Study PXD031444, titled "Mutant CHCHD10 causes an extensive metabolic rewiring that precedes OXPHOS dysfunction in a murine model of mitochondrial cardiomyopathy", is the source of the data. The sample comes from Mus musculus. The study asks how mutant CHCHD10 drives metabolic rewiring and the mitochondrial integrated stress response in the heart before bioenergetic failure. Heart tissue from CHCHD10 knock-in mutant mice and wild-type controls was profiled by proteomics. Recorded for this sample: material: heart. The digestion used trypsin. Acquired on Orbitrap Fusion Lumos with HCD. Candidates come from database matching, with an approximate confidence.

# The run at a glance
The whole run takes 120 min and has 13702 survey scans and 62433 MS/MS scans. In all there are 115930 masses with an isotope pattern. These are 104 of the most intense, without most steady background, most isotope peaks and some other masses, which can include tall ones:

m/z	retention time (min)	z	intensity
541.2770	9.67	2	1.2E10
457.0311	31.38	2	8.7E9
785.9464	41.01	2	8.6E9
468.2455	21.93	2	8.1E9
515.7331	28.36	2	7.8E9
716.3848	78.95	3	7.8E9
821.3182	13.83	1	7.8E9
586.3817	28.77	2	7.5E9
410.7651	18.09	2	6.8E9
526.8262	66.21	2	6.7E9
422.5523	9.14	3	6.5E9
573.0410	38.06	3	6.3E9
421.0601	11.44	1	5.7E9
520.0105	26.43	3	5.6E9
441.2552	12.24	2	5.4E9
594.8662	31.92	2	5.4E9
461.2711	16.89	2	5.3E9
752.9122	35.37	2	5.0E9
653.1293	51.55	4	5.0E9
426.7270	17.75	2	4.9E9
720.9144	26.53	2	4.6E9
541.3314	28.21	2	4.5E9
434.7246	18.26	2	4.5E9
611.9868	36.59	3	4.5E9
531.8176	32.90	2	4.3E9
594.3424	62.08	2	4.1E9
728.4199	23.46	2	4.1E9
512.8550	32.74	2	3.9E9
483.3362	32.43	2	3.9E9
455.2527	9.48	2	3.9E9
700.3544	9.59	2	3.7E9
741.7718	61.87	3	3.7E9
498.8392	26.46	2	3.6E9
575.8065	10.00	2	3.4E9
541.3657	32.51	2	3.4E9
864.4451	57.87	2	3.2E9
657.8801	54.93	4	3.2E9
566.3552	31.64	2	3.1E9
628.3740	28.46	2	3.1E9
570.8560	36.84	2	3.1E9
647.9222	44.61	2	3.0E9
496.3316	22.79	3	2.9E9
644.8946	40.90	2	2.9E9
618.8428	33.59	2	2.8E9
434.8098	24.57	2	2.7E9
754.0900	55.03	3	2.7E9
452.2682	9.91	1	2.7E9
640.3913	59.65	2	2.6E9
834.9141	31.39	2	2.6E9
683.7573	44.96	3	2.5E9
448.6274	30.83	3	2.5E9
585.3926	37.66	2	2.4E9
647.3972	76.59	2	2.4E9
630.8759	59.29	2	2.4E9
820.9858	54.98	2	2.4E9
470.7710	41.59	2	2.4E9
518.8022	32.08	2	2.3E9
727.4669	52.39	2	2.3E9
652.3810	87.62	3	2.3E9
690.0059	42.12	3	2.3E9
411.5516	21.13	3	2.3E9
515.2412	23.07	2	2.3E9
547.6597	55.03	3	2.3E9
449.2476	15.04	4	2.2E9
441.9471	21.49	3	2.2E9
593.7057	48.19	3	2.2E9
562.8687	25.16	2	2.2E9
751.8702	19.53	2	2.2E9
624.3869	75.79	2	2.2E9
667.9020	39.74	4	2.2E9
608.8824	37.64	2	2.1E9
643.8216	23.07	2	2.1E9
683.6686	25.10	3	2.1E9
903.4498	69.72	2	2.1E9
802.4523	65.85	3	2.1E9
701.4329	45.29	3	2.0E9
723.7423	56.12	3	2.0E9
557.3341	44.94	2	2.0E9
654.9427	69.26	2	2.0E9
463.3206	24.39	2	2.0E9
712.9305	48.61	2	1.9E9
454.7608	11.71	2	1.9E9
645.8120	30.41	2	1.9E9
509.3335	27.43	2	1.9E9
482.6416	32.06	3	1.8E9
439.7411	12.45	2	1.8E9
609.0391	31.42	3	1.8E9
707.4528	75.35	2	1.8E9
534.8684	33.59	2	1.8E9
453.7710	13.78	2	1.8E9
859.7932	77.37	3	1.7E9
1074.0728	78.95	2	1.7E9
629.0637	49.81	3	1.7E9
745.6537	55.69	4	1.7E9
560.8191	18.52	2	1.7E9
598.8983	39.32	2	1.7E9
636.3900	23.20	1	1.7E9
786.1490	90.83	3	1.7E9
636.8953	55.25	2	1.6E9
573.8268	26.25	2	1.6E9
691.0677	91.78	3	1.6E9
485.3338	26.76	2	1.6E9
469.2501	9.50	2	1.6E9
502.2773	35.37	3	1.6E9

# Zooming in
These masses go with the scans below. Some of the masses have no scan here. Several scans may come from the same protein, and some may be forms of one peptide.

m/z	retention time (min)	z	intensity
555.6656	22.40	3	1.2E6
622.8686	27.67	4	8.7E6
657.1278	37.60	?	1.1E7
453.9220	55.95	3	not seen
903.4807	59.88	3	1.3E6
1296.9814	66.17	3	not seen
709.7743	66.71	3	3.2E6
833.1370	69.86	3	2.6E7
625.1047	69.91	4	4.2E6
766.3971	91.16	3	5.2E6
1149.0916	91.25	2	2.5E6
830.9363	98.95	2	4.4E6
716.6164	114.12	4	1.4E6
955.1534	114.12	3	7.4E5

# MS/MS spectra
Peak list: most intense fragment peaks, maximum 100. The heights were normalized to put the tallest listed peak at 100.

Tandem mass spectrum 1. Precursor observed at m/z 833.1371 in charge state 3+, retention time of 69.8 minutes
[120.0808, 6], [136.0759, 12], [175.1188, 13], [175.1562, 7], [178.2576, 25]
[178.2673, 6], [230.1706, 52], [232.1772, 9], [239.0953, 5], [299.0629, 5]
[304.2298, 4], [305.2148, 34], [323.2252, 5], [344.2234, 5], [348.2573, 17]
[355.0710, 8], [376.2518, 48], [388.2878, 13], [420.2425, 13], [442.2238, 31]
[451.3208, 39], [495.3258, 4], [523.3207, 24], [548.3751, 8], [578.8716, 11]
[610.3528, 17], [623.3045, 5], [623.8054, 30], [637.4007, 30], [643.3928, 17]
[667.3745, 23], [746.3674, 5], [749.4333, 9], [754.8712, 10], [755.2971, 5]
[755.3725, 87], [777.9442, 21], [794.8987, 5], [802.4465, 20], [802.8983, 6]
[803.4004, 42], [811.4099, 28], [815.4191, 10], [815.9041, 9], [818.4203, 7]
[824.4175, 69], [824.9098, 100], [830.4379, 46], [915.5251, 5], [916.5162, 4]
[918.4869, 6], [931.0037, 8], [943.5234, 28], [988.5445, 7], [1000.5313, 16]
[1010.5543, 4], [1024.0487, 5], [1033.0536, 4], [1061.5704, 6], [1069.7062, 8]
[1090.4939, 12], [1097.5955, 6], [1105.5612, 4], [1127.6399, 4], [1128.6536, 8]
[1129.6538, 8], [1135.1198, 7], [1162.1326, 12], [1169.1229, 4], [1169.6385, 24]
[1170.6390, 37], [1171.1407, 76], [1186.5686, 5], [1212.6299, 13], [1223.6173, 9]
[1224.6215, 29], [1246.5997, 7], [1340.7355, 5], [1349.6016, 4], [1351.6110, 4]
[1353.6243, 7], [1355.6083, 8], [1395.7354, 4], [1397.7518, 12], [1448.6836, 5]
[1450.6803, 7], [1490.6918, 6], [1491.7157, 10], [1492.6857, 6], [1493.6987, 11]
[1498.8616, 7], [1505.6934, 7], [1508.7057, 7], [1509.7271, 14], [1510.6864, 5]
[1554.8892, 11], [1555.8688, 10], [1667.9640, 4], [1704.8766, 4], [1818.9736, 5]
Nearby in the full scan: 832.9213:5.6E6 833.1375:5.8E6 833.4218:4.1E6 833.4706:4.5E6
Possible peptides:
1) [+304.2071]-AFSGYLGPDESK[+304.2071]WK[+304.2071]	firm, 99%
Peak identities: y1 (451.3208), y2 (637.4007), y3 (1069.7062), y4++ (578.8716), y5++ (643.3928), y7++ (749.4333), y8 (1554.8892), y8++ (777.9442), y9 (1667.9640), y13++ (1061.5704), b1 (376.2518), b2 (523.3207), b3 (610.3528), b4 (667.3745), b5 (830.4379), b6 (943.5234), b8 (1097.5955), b9 (1212.6299), b12++ (931.0037), b13++ (1024.0487), a1 (348.2573), a2 (495.3258), a5 (802.4465), a6 (915.5251), immonium F (120.0808), immonium Y (136.0759), whole tag (305.2148)

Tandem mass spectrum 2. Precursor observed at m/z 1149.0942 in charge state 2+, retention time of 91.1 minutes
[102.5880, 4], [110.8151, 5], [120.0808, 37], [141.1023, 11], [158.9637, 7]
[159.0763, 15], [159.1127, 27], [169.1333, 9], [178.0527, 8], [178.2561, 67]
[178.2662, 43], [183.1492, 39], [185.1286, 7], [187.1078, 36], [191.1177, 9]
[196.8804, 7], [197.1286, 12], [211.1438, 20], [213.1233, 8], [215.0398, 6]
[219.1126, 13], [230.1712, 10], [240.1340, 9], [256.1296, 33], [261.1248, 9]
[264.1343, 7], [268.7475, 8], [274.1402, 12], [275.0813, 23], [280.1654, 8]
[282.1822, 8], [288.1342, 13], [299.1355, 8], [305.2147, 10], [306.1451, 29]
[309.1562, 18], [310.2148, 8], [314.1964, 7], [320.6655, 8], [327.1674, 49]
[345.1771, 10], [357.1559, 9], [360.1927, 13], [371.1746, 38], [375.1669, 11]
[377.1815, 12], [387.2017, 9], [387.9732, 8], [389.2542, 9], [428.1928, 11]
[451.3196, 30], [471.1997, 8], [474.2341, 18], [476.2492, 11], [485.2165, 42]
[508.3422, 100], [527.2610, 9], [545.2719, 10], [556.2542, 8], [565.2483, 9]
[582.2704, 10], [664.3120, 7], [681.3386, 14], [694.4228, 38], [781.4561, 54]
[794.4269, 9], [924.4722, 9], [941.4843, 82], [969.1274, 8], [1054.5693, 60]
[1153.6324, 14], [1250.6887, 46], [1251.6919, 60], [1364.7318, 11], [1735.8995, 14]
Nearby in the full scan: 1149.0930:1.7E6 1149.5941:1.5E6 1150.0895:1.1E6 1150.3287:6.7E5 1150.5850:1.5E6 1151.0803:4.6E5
Possible peptides:
1) SVSAFAPIC[+57.0215]NPVLC[+57.0215]SWGK[+304.2071]	firm, 99%
Peak identities: y1 (451.3196), y2 (508.3422), y3 (694.4228), y4 (781.4561), y5 (941.4843), y6 (1054.5693), y7 (1153.6324), y8 (1250.6887), y9 (1364.7318), b2 (187.1078), b3 (274.1402), b4 (345.1771), b3-H2O (256.1296), b4-H2O (327.1674), b5-H2O (474.2341), b6-H2O (545.2719), a2 (159.1127), internal-SA (159.0763), internal-PV-CO (169.1333), internal-PI-CO (183.1492), internal-AF-CO (191.1177), internal-PV (197.1286), internal-PI (211.1438), internal-AF (219.1126), internal-C[+57.0215]N (275.0813), internal-API (282.1822), internal-SAF-H2O (288.1342), internal-SAF (306.1451), internal-PVL (310.2148), internal-PIC[+57.0215] (371.1746), internal-SAFA (377.1815), internal-AFAP (387.2017), internal-C[+57.0215]NPV (471.1997), internal-PIC[+57.0215]N (485.2165), internal-PIC[+57.0215]NP (582.2704), internal-PIC[+57.0215]NPV (681.3386), immonium F (120.0808), whole tag (305.2147), y8 iso1 (1251.6919)

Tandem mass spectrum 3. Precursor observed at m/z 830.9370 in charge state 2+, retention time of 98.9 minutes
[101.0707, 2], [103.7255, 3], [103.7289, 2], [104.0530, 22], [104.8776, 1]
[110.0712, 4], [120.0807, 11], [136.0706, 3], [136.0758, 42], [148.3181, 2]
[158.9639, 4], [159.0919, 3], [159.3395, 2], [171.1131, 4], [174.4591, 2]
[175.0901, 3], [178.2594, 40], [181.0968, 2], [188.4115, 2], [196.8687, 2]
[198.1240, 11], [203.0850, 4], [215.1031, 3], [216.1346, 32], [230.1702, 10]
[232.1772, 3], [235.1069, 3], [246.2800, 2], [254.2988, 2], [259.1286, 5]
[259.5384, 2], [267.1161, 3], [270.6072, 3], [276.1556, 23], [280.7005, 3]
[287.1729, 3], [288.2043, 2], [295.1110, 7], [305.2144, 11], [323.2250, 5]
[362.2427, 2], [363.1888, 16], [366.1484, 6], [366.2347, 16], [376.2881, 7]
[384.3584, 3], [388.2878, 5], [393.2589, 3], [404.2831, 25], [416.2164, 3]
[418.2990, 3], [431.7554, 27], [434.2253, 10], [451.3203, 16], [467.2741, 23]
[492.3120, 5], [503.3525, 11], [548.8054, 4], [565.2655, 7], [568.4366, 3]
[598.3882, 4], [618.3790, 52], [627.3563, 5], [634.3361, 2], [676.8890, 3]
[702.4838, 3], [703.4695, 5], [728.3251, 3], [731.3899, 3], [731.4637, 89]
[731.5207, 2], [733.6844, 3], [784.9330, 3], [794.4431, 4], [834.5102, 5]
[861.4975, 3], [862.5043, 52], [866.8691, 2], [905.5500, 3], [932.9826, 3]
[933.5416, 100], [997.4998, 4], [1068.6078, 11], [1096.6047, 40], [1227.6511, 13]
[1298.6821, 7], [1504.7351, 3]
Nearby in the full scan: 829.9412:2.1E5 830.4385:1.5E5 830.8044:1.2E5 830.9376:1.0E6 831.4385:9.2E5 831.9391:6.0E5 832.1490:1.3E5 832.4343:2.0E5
Possible peptides: not identified

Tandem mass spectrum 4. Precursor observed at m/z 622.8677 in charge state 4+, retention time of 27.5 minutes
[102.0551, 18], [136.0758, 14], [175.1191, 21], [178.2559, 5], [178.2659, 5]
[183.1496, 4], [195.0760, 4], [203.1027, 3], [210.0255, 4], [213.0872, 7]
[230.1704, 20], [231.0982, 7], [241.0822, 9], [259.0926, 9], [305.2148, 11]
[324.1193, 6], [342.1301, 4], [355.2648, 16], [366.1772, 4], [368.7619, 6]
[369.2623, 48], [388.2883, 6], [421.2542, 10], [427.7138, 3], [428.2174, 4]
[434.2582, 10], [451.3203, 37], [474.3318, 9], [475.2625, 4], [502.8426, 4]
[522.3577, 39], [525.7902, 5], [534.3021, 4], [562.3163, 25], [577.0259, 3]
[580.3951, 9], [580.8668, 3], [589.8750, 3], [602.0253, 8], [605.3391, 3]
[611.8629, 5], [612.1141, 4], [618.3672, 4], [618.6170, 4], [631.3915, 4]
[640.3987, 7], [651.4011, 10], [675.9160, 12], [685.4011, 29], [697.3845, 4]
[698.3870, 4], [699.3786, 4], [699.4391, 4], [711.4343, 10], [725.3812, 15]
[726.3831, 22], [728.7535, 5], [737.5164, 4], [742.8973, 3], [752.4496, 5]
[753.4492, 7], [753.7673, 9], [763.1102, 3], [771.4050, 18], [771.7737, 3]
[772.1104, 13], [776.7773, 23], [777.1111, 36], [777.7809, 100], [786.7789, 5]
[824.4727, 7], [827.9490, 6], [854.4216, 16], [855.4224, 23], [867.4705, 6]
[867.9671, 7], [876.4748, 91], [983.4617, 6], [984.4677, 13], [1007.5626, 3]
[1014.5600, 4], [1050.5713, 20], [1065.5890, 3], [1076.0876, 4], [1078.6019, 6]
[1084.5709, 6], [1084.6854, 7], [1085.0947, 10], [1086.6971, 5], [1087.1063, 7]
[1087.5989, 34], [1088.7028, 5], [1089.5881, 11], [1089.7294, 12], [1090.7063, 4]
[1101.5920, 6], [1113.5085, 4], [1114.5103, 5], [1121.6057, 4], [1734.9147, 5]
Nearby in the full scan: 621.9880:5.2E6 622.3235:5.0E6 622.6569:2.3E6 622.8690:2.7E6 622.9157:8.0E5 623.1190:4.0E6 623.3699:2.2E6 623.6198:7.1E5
Possible peptides:
1) [+304.2071]-K[+304.2071]PLGSSTAAPQ[+0.9840]RPIATQR	firm, 98%
Peak identities: y1 (175.1191), y4 (475.2625), y6 (685.4011), y7++ (421.2542), y9++ (534.3021), y11++ (605.3391), y13++ (699.3786), y14++ (742.8973), y15++ (771.4050), y16++ (827.9490), y17++ (876.4748), b1 (737.5164), b1++ (369.2623), b3++ (474.3318), b4++ (502.8426), b6++ (589.8750), b7++ (640.3987), b8++ (675.9160), b9++ (711.4343), b12+++ (602.0253), y9-NH3 (1050.5713), y9-NH3++ (525.7902), y10-NH3 (1121.6057), y17-NH3 (1734.9147), y17-H2O++ (867.4705), y17-NH3++ (867.9671), b6-H2O++ (580.8668), b7-H2O++ (631.3915), prec-H2O++++ (618.3672), prec-NH3++++ (618.6170), whole tag (305.2148)

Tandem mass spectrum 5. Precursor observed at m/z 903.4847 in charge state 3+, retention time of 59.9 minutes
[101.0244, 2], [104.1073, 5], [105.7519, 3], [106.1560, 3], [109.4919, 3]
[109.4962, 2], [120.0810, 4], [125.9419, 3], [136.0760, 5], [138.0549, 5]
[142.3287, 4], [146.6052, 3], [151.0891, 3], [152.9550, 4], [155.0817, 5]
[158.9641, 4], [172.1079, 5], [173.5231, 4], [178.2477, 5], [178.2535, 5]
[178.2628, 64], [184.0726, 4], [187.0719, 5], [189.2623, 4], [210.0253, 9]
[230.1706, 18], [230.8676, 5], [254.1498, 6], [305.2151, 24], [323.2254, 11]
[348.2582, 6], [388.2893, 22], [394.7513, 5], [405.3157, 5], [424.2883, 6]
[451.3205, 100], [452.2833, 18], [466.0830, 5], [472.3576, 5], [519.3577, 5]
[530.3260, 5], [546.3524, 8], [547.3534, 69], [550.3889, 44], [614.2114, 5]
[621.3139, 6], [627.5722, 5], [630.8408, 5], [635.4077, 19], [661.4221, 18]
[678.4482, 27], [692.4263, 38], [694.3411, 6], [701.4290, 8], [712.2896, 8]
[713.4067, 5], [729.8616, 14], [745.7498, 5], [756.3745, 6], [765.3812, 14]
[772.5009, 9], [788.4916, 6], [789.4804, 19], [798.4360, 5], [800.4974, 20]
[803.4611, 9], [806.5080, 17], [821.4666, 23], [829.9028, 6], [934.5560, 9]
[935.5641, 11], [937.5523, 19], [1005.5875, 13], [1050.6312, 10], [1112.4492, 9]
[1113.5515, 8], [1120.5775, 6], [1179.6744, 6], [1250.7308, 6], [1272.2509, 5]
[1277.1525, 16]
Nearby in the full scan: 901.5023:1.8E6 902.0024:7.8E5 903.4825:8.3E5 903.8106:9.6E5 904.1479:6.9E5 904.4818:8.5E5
Possible peptides:
1) K[+304.2071]NPGVGNGDDEAAELMQQVK[+304.2071]	good, 85%
Peak identities: y1 (451.3205), y2 (550.3889), y3 (678.4482), y4 (806.5080), y5 (937.5523), y6 (1050.6312), y7 (1179.6744), b2 (547.3534), b4 (701.4290), b5 (800.4974), b11++ (694.3411), b12++ (729.8616), b13++ (765.3812), b14++ (829.9028), y3-NH3 (661.4221), y4-H2O (788.4916), y4-NH3 (789.4804), b2-NH3 (530.3260), b10-NH3++ (621.3139), b13-H2O++ (756.3745), a1 (405.3157), a2 (519.3577), a5 (772.5009), internal-PG (155.0817), internal-PGV (254.1498), whole tag (305.2151)

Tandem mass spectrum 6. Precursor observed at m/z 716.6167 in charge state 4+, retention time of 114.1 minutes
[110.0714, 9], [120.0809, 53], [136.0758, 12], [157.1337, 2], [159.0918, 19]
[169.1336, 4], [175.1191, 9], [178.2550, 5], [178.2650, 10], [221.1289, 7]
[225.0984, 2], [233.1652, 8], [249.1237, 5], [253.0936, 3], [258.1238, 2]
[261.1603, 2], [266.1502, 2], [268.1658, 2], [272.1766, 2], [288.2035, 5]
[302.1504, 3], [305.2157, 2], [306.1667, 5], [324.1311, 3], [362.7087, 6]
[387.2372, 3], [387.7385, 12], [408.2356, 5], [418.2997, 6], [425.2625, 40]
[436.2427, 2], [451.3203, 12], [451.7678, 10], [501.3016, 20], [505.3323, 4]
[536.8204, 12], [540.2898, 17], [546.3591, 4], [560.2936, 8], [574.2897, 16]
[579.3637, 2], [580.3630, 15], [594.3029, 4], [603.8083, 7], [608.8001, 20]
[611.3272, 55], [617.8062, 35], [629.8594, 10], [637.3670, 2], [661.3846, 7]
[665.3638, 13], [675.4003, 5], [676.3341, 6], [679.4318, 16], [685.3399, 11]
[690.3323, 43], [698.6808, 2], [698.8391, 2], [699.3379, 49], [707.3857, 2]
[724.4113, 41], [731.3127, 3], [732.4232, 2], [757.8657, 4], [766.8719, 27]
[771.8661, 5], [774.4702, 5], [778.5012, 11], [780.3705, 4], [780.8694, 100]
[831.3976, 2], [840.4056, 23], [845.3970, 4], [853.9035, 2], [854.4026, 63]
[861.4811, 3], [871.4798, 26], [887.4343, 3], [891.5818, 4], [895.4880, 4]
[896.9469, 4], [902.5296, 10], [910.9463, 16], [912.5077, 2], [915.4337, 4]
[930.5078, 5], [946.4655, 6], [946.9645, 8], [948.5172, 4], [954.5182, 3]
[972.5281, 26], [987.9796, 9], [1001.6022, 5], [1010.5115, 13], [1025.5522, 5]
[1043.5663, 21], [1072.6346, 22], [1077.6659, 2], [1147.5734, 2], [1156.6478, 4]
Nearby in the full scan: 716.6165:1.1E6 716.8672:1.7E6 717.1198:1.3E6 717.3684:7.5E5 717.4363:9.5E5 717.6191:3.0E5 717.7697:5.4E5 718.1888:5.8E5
Possible peptides:
1) [+304.2071]-LQEGYDHSYYFIATFIADHIR	firm, 99%
Peak identities: y1 (175.1191), y2 (288.2035), y3 (425.2625), y4 (540.2898), y5 (611.3272), y5++ (306.1667), y6 (724.4113), y6++ (362.7087), y7 (871.4798), y7++ (436.2427), y8 (972.5281), y9 (1043.5663), y10 (1156.6478), b1 (418.2997), b2 (546.3591), b3 (675.4003), b4 (732.4232), b5 (895.4880), b6 (1010.5115), b7 (1147.5734), b7++ (574.2897), b8++ (617.8062), b9++ (699.3379), b10++ (780.8694), b11++ (854.4026), b12++ (910.9463), b13++ (946.4655), y3-NH3 (408.2356), y5-NH3 (594.3029), y6-NH3 (707.3857), y8-H2O (954.5182), y9-H2O (1025.5522), b8-H2O++ (608.8001), b9-H2O++ (690.3323), b10-H2O++ (771.8661), b11-H2O++ (845.3970), b14-H2O++ (987.9796), internal-TF-CO (221.1289), internal-HS (225.0984), internal-FI-CO (233.1652), internal-TF (249.1237), internal-DH (253.0936), internal-FI (261.1603), internal-ADH (324.1311), immonium H (110.0714), immonium F (120.0809), immonium Y (136.0758), whole tag (305.2157), b13++ iso1 (946.9645)

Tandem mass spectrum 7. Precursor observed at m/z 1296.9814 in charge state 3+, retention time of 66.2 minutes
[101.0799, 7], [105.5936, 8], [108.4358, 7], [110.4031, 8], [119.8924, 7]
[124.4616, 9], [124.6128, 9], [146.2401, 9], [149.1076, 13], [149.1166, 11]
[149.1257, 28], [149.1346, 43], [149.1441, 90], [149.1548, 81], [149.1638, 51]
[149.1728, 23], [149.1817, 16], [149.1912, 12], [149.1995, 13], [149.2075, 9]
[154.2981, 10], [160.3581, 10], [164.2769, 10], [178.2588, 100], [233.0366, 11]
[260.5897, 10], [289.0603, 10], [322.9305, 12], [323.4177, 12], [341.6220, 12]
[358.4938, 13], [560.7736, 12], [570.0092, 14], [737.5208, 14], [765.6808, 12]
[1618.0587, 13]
Possible peptides: not identified

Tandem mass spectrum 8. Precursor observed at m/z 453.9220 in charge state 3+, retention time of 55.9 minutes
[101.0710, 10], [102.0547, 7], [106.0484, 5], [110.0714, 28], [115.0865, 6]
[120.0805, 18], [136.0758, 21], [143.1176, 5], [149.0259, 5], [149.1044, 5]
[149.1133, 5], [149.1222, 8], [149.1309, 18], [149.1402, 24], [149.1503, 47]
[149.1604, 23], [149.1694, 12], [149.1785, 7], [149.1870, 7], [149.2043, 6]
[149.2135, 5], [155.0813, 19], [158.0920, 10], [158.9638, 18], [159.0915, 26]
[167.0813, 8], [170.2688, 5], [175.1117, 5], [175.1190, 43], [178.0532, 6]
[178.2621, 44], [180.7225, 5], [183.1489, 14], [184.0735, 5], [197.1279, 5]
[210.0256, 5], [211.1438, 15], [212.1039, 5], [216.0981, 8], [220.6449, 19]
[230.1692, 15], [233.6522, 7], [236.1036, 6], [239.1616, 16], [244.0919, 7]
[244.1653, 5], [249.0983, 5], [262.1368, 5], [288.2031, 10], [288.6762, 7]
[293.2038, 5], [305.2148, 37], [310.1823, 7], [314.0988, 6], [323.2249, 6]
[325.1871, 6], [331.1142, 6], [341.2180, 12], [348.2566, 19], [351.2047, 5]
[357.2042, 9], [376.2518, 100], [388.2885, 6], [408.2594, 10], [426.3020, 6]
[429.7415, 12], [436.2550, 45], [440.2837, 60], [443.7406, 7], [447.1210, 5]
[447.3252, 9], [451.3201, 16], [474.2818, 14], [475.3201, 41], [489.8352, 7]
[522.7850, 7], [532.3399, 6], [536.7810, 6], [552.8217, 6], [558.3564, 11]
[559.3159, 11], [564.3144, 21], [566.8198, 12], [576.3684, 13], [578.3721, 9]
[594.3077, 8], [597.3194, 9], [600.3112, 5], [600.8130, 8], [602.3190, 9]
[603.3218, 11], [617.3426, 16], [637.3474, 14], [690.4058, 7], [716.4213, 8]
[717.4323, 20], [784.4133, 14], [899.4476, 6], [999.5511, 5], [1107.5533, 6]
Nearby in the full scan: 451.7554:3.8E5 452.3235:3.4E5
Possible peptides:
1) [+304.2071]-RDFYWLR	firm, 99%
Peak identities: y1 (175.1190), y2 (288.2031), y3 (474.2818), y4 (637.3474), y5 (784.4133), y6 (899.4476), b2++ (288.6762), b4++ (443.7406), b5++ (536.7810), y1-NH3 (158.0920), b2-NH3 (559.3159), immonium F (120.0805), immonium Y (136.0758), immonium W (159.0915), whole tag (305.2148)

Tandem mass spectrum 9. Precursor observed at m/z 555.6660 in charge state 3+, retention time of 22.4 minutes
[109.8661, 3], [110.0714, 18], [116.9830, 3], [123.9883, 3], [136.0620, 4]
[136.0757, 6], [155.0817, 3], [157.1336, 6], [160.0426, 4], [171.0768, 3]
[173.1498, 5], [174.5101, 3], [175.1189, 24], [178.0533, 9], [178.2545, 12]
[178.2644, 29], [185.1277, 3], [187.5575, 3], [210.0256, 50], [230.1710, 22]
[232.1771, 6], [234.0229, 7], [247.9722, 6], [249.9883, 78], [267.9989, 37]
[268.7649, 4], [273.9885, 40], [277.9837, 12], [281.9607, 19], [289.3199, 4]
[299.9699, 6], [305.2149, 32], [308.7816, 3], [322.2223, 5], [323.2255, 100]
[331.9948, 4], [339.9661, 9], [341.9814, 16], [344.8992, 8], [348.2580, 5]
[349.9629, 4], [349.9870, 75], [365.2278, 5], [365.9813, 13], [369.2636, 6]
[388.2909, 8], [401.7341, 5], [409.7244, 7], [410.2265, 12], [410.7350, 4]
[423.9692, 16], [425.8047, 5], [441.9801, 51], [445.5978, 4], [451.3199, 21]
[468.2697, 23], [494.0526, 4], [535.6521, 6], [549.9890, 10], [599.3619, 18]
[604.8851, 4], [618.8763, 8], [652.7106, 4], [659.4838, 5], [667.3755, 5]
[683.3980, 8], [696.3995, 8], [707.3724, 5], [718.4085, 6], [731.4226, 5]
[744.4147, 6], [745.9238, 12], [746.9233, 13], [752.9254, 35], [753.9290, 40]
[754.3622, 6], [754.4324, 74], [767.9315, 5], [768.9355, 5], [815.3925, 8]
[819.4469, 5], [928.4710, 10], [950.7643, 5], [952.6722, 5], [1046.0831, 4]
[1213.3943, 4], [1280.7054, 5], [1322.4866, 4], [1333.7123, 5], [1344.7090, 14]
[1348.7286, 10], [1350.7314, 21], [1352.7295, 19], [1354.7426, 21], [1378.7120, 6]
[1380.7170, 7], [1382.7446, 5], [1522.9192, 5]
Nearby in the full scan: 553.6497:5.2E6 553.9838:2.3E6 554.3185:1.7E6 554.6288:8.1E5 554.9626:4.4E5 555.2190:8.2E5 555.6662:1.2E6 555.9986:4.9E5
Possible peptides:
1) [+304.2071]-K[+304.2071]LMSEHGVR	good, 90%
Peak identities: y1 (175.1189), y4 (468.2697), y7 (815.3925), y8 (928.4710), b1++ (369.2636), b2++ (425.8047), b5++ (599.3619), b7++ (696.3995), b8++ (745.9238), prec-NH3+++ (549.9890), immonium H (110.0714), whole tag (305.2149)

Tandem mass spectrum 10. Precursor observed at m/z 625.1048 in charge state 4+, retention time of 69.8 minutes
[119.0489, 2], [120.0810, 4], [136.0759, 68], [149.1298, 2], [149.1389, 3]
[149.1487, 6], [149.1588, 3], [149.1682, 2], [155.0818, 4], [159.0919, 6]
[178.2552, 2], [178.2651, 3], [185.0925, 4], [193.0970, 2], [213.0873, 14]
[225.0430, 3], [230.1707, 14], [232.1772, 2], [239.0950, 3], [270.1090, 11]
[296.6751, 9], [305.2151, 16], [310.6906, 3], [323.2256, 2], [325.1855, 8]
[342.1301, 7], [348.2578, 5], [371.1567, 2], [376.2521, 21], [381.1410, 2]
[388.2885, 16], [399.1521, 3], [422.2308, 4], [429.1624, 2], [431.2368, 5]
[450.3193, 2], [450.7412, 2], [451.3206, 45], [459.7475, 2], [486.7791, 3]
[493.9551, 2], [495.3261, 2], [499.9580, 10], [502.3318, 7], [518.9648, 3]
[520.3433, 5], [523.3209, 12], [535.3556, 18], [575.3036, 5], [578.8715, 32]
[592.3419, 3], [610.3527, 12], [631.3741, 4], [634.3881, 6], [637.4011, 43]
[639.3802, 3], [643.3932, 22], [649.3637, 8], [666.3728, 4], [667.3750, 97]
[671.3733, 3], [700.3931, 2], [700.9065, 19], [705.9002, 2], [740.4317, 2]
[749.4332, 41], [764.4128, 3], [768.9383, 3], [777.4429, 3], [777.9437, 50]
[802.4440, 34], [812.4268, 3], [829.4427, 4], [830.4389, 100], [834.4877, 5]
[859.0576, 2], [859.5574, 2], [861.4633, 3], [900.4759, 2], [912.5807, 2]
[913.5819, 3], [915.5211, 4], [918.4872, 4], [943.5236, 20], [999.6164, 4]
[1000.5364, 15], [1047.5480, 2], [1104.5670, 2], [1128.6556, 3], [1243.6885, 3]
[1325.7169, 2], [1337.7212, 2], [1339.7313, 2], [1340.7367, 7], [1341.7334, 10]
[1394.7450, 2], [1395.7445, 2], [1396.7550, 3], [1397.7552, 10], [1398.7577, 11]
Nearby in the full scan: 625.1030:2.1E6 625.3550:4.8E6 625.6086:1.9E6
The same neutral mass as scan 1, in a different charge state and at about the same time. The peaks in common include scan 1's b5, b6, y1, y2, y4++, y5++, y7++ and y8++.
Possible peptides:
1) [+304.2071]-AFSGYLGPDESK[+304.2071]WK[+304.2071]	firm, 99%
Peak identities: y1 (451.3206), y2 (637.4011), y3++ (535.3556), y4++ (578.8715), y5++ (643.3932), y6++ (700.9065), y7++ (749.4332), y7+++ (499.9580), y8++ (777.9437), y8+++ (518.9648), y9++ (834.4877), b1 (376.2521), b2 (523.3209), b3 (610.3527), b4 (667.3750), b5 (830.4389), b6 (943.5236), b7 (1000.5364), y2-NH3++ (310.6906), y5-H2O++ (634.3881), y7-H2O++ (740.4317), y8-H2O++ (768.9383), b3-H2O (592.3419), b4-H2O (649.3637), b5-H2O (812.4268), a1 (348.2578), a2 (495.3261), a4 (639.3802), a5 (802.4440), internal-GP (155.0818), internal-PD-CO (185.0925), internal-PD (213.0873), internal-GPD (270.1090), internal-PDE (342.1301), internal-GPDE (399.1521), internal-PDES (429.1624), internal-SK[+304.2071]-H2O (502.3318), internal-SK[+304.2071] (520.3433), internal-DESK[+304.2071] (764.4128), internal-PDESK[+304.2071] (861.4633), internal-PDESK[+304.2071]W (1047.5480), immonium F (120.0810), immonium Y (136.0759), immonium W (159.0919), whole tag (305.2151)

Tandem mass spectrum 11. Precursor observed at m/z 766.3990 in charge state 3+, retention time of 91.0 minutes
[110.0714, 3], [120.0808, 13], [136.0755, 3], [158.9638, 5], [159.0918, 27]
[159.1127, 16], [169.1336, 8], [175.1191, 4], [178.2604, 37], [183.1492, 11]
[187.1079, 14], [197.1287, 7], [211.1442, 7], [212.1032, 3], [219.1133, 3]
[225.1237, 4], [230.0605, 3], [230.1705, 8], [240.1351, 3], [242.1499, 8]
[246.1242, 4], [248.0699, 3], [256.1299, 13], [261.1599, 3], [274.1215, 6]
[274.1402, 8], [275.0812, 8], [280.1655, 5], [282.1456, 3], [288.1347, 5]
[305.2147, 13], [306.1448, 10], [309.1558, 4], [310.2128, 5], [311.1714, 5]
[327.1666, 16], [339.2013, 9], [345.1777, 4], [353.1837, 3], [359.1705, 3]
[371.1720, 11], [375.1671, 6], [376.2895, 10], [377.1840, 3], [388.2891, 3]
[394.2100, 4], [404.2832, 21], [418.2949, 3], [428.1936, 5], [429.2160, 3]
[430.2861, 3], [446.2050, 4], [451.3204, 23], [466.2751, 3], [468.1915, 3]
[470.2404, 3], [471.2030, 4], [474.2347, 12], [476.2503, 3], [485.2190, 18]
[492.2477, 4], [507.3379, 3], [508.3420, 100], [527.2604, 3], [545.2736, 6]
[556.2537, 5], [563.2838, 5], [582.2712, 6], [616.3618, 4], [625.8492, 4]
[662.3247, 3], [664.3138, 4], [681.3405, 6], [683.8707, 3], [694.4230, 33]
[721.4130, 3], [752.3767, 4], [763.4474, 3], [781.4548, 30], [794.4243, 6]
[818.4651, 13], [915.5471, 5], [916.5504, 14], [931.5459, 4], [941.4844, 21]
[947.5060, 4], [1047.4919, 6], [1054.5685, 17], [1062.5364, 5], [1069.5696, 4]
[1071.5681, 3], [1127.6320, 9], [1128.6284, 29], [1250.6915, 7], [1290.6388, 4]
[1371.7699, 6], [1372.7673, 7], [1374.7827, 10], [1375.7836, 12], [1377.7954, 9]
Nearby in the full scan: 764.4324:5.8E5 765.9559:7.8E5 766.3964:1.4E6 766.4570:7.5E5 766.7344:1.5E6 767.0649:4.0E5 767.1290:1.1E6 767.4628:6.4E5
Same neutral mass as scan 2, in a different charge state and at about the same time. The peaks in common include scan 2's b4, y1, y2, y3, y4, y5, y6 and y8.
Possible peptides:
1) SVSAFAPIC[+57.0215]NPVLC[+57.0215]SWGK[+304.2071]	firm, 99%
Peak identities: y1 (451.3204), y2 (508.3420), y3 (694.4230), y4 (781.4548), y5 (941.4844), y6 (1054.5685), y8 (1250.6915), y8++ (625.8492), b2 (187.1079), b3 (274.1402), b4 (345.1777), b5 (492.2477), b6 (563.2838), b10 (1047.4919), y3-NH3++ (339.2013), y4-H2O (763.4474), b3-H2O (256.1299), b4-H2O (327.1666), b5-H2O (474.2347), b6-H2O (545.2736), a2 (159.1127), internal-PV-CO (169.1336), internal-PI-CO (183.1492), internal-PV (197.1287), internal-PI (211.1442), internal-NP (212.1032), internal-AF (219.1133), internal-C[+57.0215]S-H2O (230.0605), internal-C[+57.0215]S (248.0699), internal-IC[+57.0215] (274.1215), internal-C[+57.0215]N (275.0812), internal-SAF-H2O (288.1347), internal-SAF (306.1448), internal-PVL (310.2128), internal-NPV (311.1714), internal-SAFA (377.1840), internal-PVLC[+57.0215] (470.2404), internal-C[+57.0215]NPV (471.2030), internal-PIC[+57.0215]N (485.2190), internal-PIC[+57.0215]NP (582.2712), internal-PIC[+57.0215]NPV (681.3405), immonium F (120.0808), immonium W (159.0918), whole tag (305.2147)

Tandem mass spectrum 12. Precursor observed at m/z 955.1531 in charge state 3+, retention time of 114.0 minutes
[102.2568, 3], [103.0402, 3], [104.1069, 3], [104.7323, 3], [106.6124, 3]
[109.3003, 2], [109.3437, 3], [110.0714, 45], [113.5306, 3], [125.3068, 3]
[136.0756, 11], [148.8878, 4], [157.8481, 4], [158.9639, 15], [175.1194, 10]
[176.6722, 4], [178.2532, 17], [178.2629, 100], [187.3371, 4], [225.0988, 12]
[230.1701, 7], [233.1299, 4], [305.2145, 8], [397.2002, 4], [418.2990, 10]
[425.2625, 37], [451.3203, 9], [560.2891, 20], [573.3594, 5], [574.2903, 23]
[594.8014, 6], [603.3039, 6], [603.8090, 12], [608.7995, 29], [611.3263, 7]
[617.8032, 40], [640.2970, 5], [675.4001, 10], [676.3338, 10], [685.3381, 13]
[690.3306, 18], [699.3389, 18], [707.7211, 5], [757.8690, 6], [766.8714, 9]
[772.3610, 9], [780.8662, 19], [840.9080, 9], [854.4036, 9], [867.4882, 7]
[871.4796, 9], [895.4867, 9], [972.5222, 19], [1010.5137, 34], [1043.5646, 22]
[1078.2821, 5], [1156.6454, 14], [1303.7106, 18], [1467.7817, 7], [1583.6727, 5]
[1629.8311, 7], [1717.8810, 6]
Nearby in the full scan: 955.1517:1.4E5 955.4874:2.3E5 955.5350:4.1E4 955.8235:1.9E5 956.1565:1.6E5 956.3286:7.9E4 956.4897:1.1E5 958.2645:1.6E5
Same neutral mass as scan 6, at another charge and at about the same time. The peaks in common include scan 6's b11++, y1, y3, y5, y7, y8, y9 and y10.
Possible peptides:
1) [+304.2071]-LQEGYDHSYYFIATFIADHIR	firm, 99%
Peak identities: y1 (175.1194), y3 (425.2625), y5 (611.3263), y7 (871.4796), y8 (972.5222), y9 (1043.5646), y10 (1156.6454), y11 (1303.7106), y13 (1629.8311), b1 (418.2990), b3 (675.4001), b5 (895.4867), b6 (1010.5137), b7++ (574.2903), b8++ (617.8032), b9++ (699.3389), b10++ (780.8662), b11++ (854.4036), b8-H2O++ (608.7995), b9-H2O++ (690.3306), b10-NH3++ (772.3610), a5 (867.4882), internal-HS (225.0988), immonium H (110.0714), immonium Y (136.0756), whole tag (305.2145)

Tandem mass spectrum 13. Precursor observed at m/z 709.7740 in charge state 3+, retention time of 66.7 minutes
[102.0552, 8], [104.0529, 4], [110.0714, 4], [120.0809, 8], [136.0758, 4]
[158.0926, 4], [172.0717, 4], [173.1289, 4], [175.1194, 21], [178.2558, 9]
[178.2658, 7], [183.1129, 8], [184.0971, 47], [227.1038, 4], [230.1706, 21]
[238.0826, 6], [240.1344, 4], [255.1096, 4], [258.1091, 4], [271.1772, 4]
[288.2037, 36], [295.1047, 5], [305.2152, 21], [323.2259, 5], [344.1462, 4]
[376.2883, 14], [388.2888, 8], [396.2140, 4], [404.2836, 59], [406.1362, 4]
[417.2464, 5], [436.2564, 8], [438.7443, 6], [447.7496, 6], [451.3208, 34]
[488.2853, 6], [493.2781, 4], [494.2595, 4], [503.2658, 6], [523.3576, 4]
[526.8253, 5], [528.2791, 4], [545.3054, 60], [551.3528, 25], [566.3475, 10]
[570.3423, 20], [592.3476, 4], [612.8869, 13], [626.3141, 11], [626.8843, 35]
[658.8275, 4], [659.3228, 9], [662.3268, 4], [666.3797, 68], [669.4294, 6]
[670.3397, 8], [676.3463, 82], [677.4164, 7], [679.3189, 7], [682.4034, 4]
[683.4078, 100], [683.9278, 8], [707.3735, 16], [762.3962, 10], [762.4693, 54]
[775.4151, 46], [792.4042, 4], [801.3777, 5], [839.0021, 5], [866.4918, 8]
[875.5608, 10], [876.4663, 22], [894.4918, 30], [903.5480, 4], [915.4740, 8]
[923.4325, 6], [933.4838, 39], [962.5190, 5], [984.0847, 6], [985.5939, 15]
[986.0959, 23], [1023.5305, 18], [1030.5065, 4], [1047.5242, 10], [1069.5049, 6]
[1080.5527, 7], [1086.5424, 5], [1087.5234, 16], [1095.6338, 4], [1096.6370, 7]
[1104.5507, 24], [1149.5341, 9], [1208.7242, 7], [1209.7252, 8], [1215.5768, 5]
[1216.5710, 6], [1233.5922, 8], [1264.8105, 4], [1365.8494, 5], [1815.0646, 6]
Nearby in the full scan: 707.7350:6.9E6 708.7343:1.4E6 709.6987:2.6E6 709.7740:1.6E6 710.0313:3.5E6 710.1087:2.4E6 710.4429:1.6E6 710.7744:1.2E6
Possible peptides:
1) [+304.2071]-MGVDK[+304.2071]IIPVDK[+304.2071]	firm, 99%
Peak identities: y1 (451.3208), y2 (566.3475), y4 (762.4693), y5 (875.5608), b1 (436.2564), b2 (493.2781), b3 (592.3476), b4 (707.3735), b5++ (570.3423), b6++ (626.8843), b7 (1365.8494), b10++ (839.0021), immonium M (104.0529), whole tag (305.2152)

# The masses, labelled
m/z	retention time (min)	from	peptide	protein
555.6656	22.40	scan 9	[+304.2071]-K[+304.2071]LMSEHGVR	Suclg2
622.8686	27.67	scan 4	[+304.2071]-K[+304.2071]PLGSSTAAPQ[+0.9840]RPIATQR	Mapre1
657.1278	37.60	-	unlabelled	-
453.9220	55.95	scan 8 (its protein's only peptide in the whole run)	[+304.2071]-RDFYWLR	Slc25a16 (rests on one peptide)
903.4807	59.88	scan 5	K[+304.2071]NPGVGNGDDEAAELMQQVK[+304.2071]	Mapre1
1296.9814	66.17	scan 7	unlabelled	-
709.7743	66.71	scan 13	[+304.2071]-MGVDK[+304.2071]IIPVDK[+304.2071]	Mapre1
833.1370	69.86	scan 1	[+304.2071]-AFSGYLGPDESK[+304.2071]WK[+304.2071]	Esd
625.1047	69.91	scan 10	[+304.2071]-AFSGYLGPDESK[+304.2071]WK[+304.2071]	Esd
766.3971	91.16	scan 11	SVSAFAPIC[+57.0215]NPVLC[+57.0215]SWGK[+304.2071]	Esd
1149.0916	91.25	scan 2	SVSAFAPIC[+57.0215]NPVLC[+57.0215]SWGK[+304.2071]	Esd
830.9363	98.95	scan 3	unlabelled	-
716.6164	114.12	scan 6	[+304.2071]-LQEGYDHSYYFIATFIADHIR	Esd
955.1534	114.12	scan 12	[+304.2071]-LQEGYDHSYYFIATFIADHIR	Esd

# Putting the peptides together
- Scans 1, 2, 6, 10, 11 and 12: 3 peptides of S-formylglutathione hydrolase (Esd, Q9R0P3). These scans cover residues 168-185, 187-200 and 254-274 of its 282 residues.
- Scans 4, 5 and 13: 3 peptides of Microtubule-associated protein RP/EB family member 1 (Mapre1, Q61166). These scans cover residues 85-95, 151-168 and 182-201 of its 268 residues.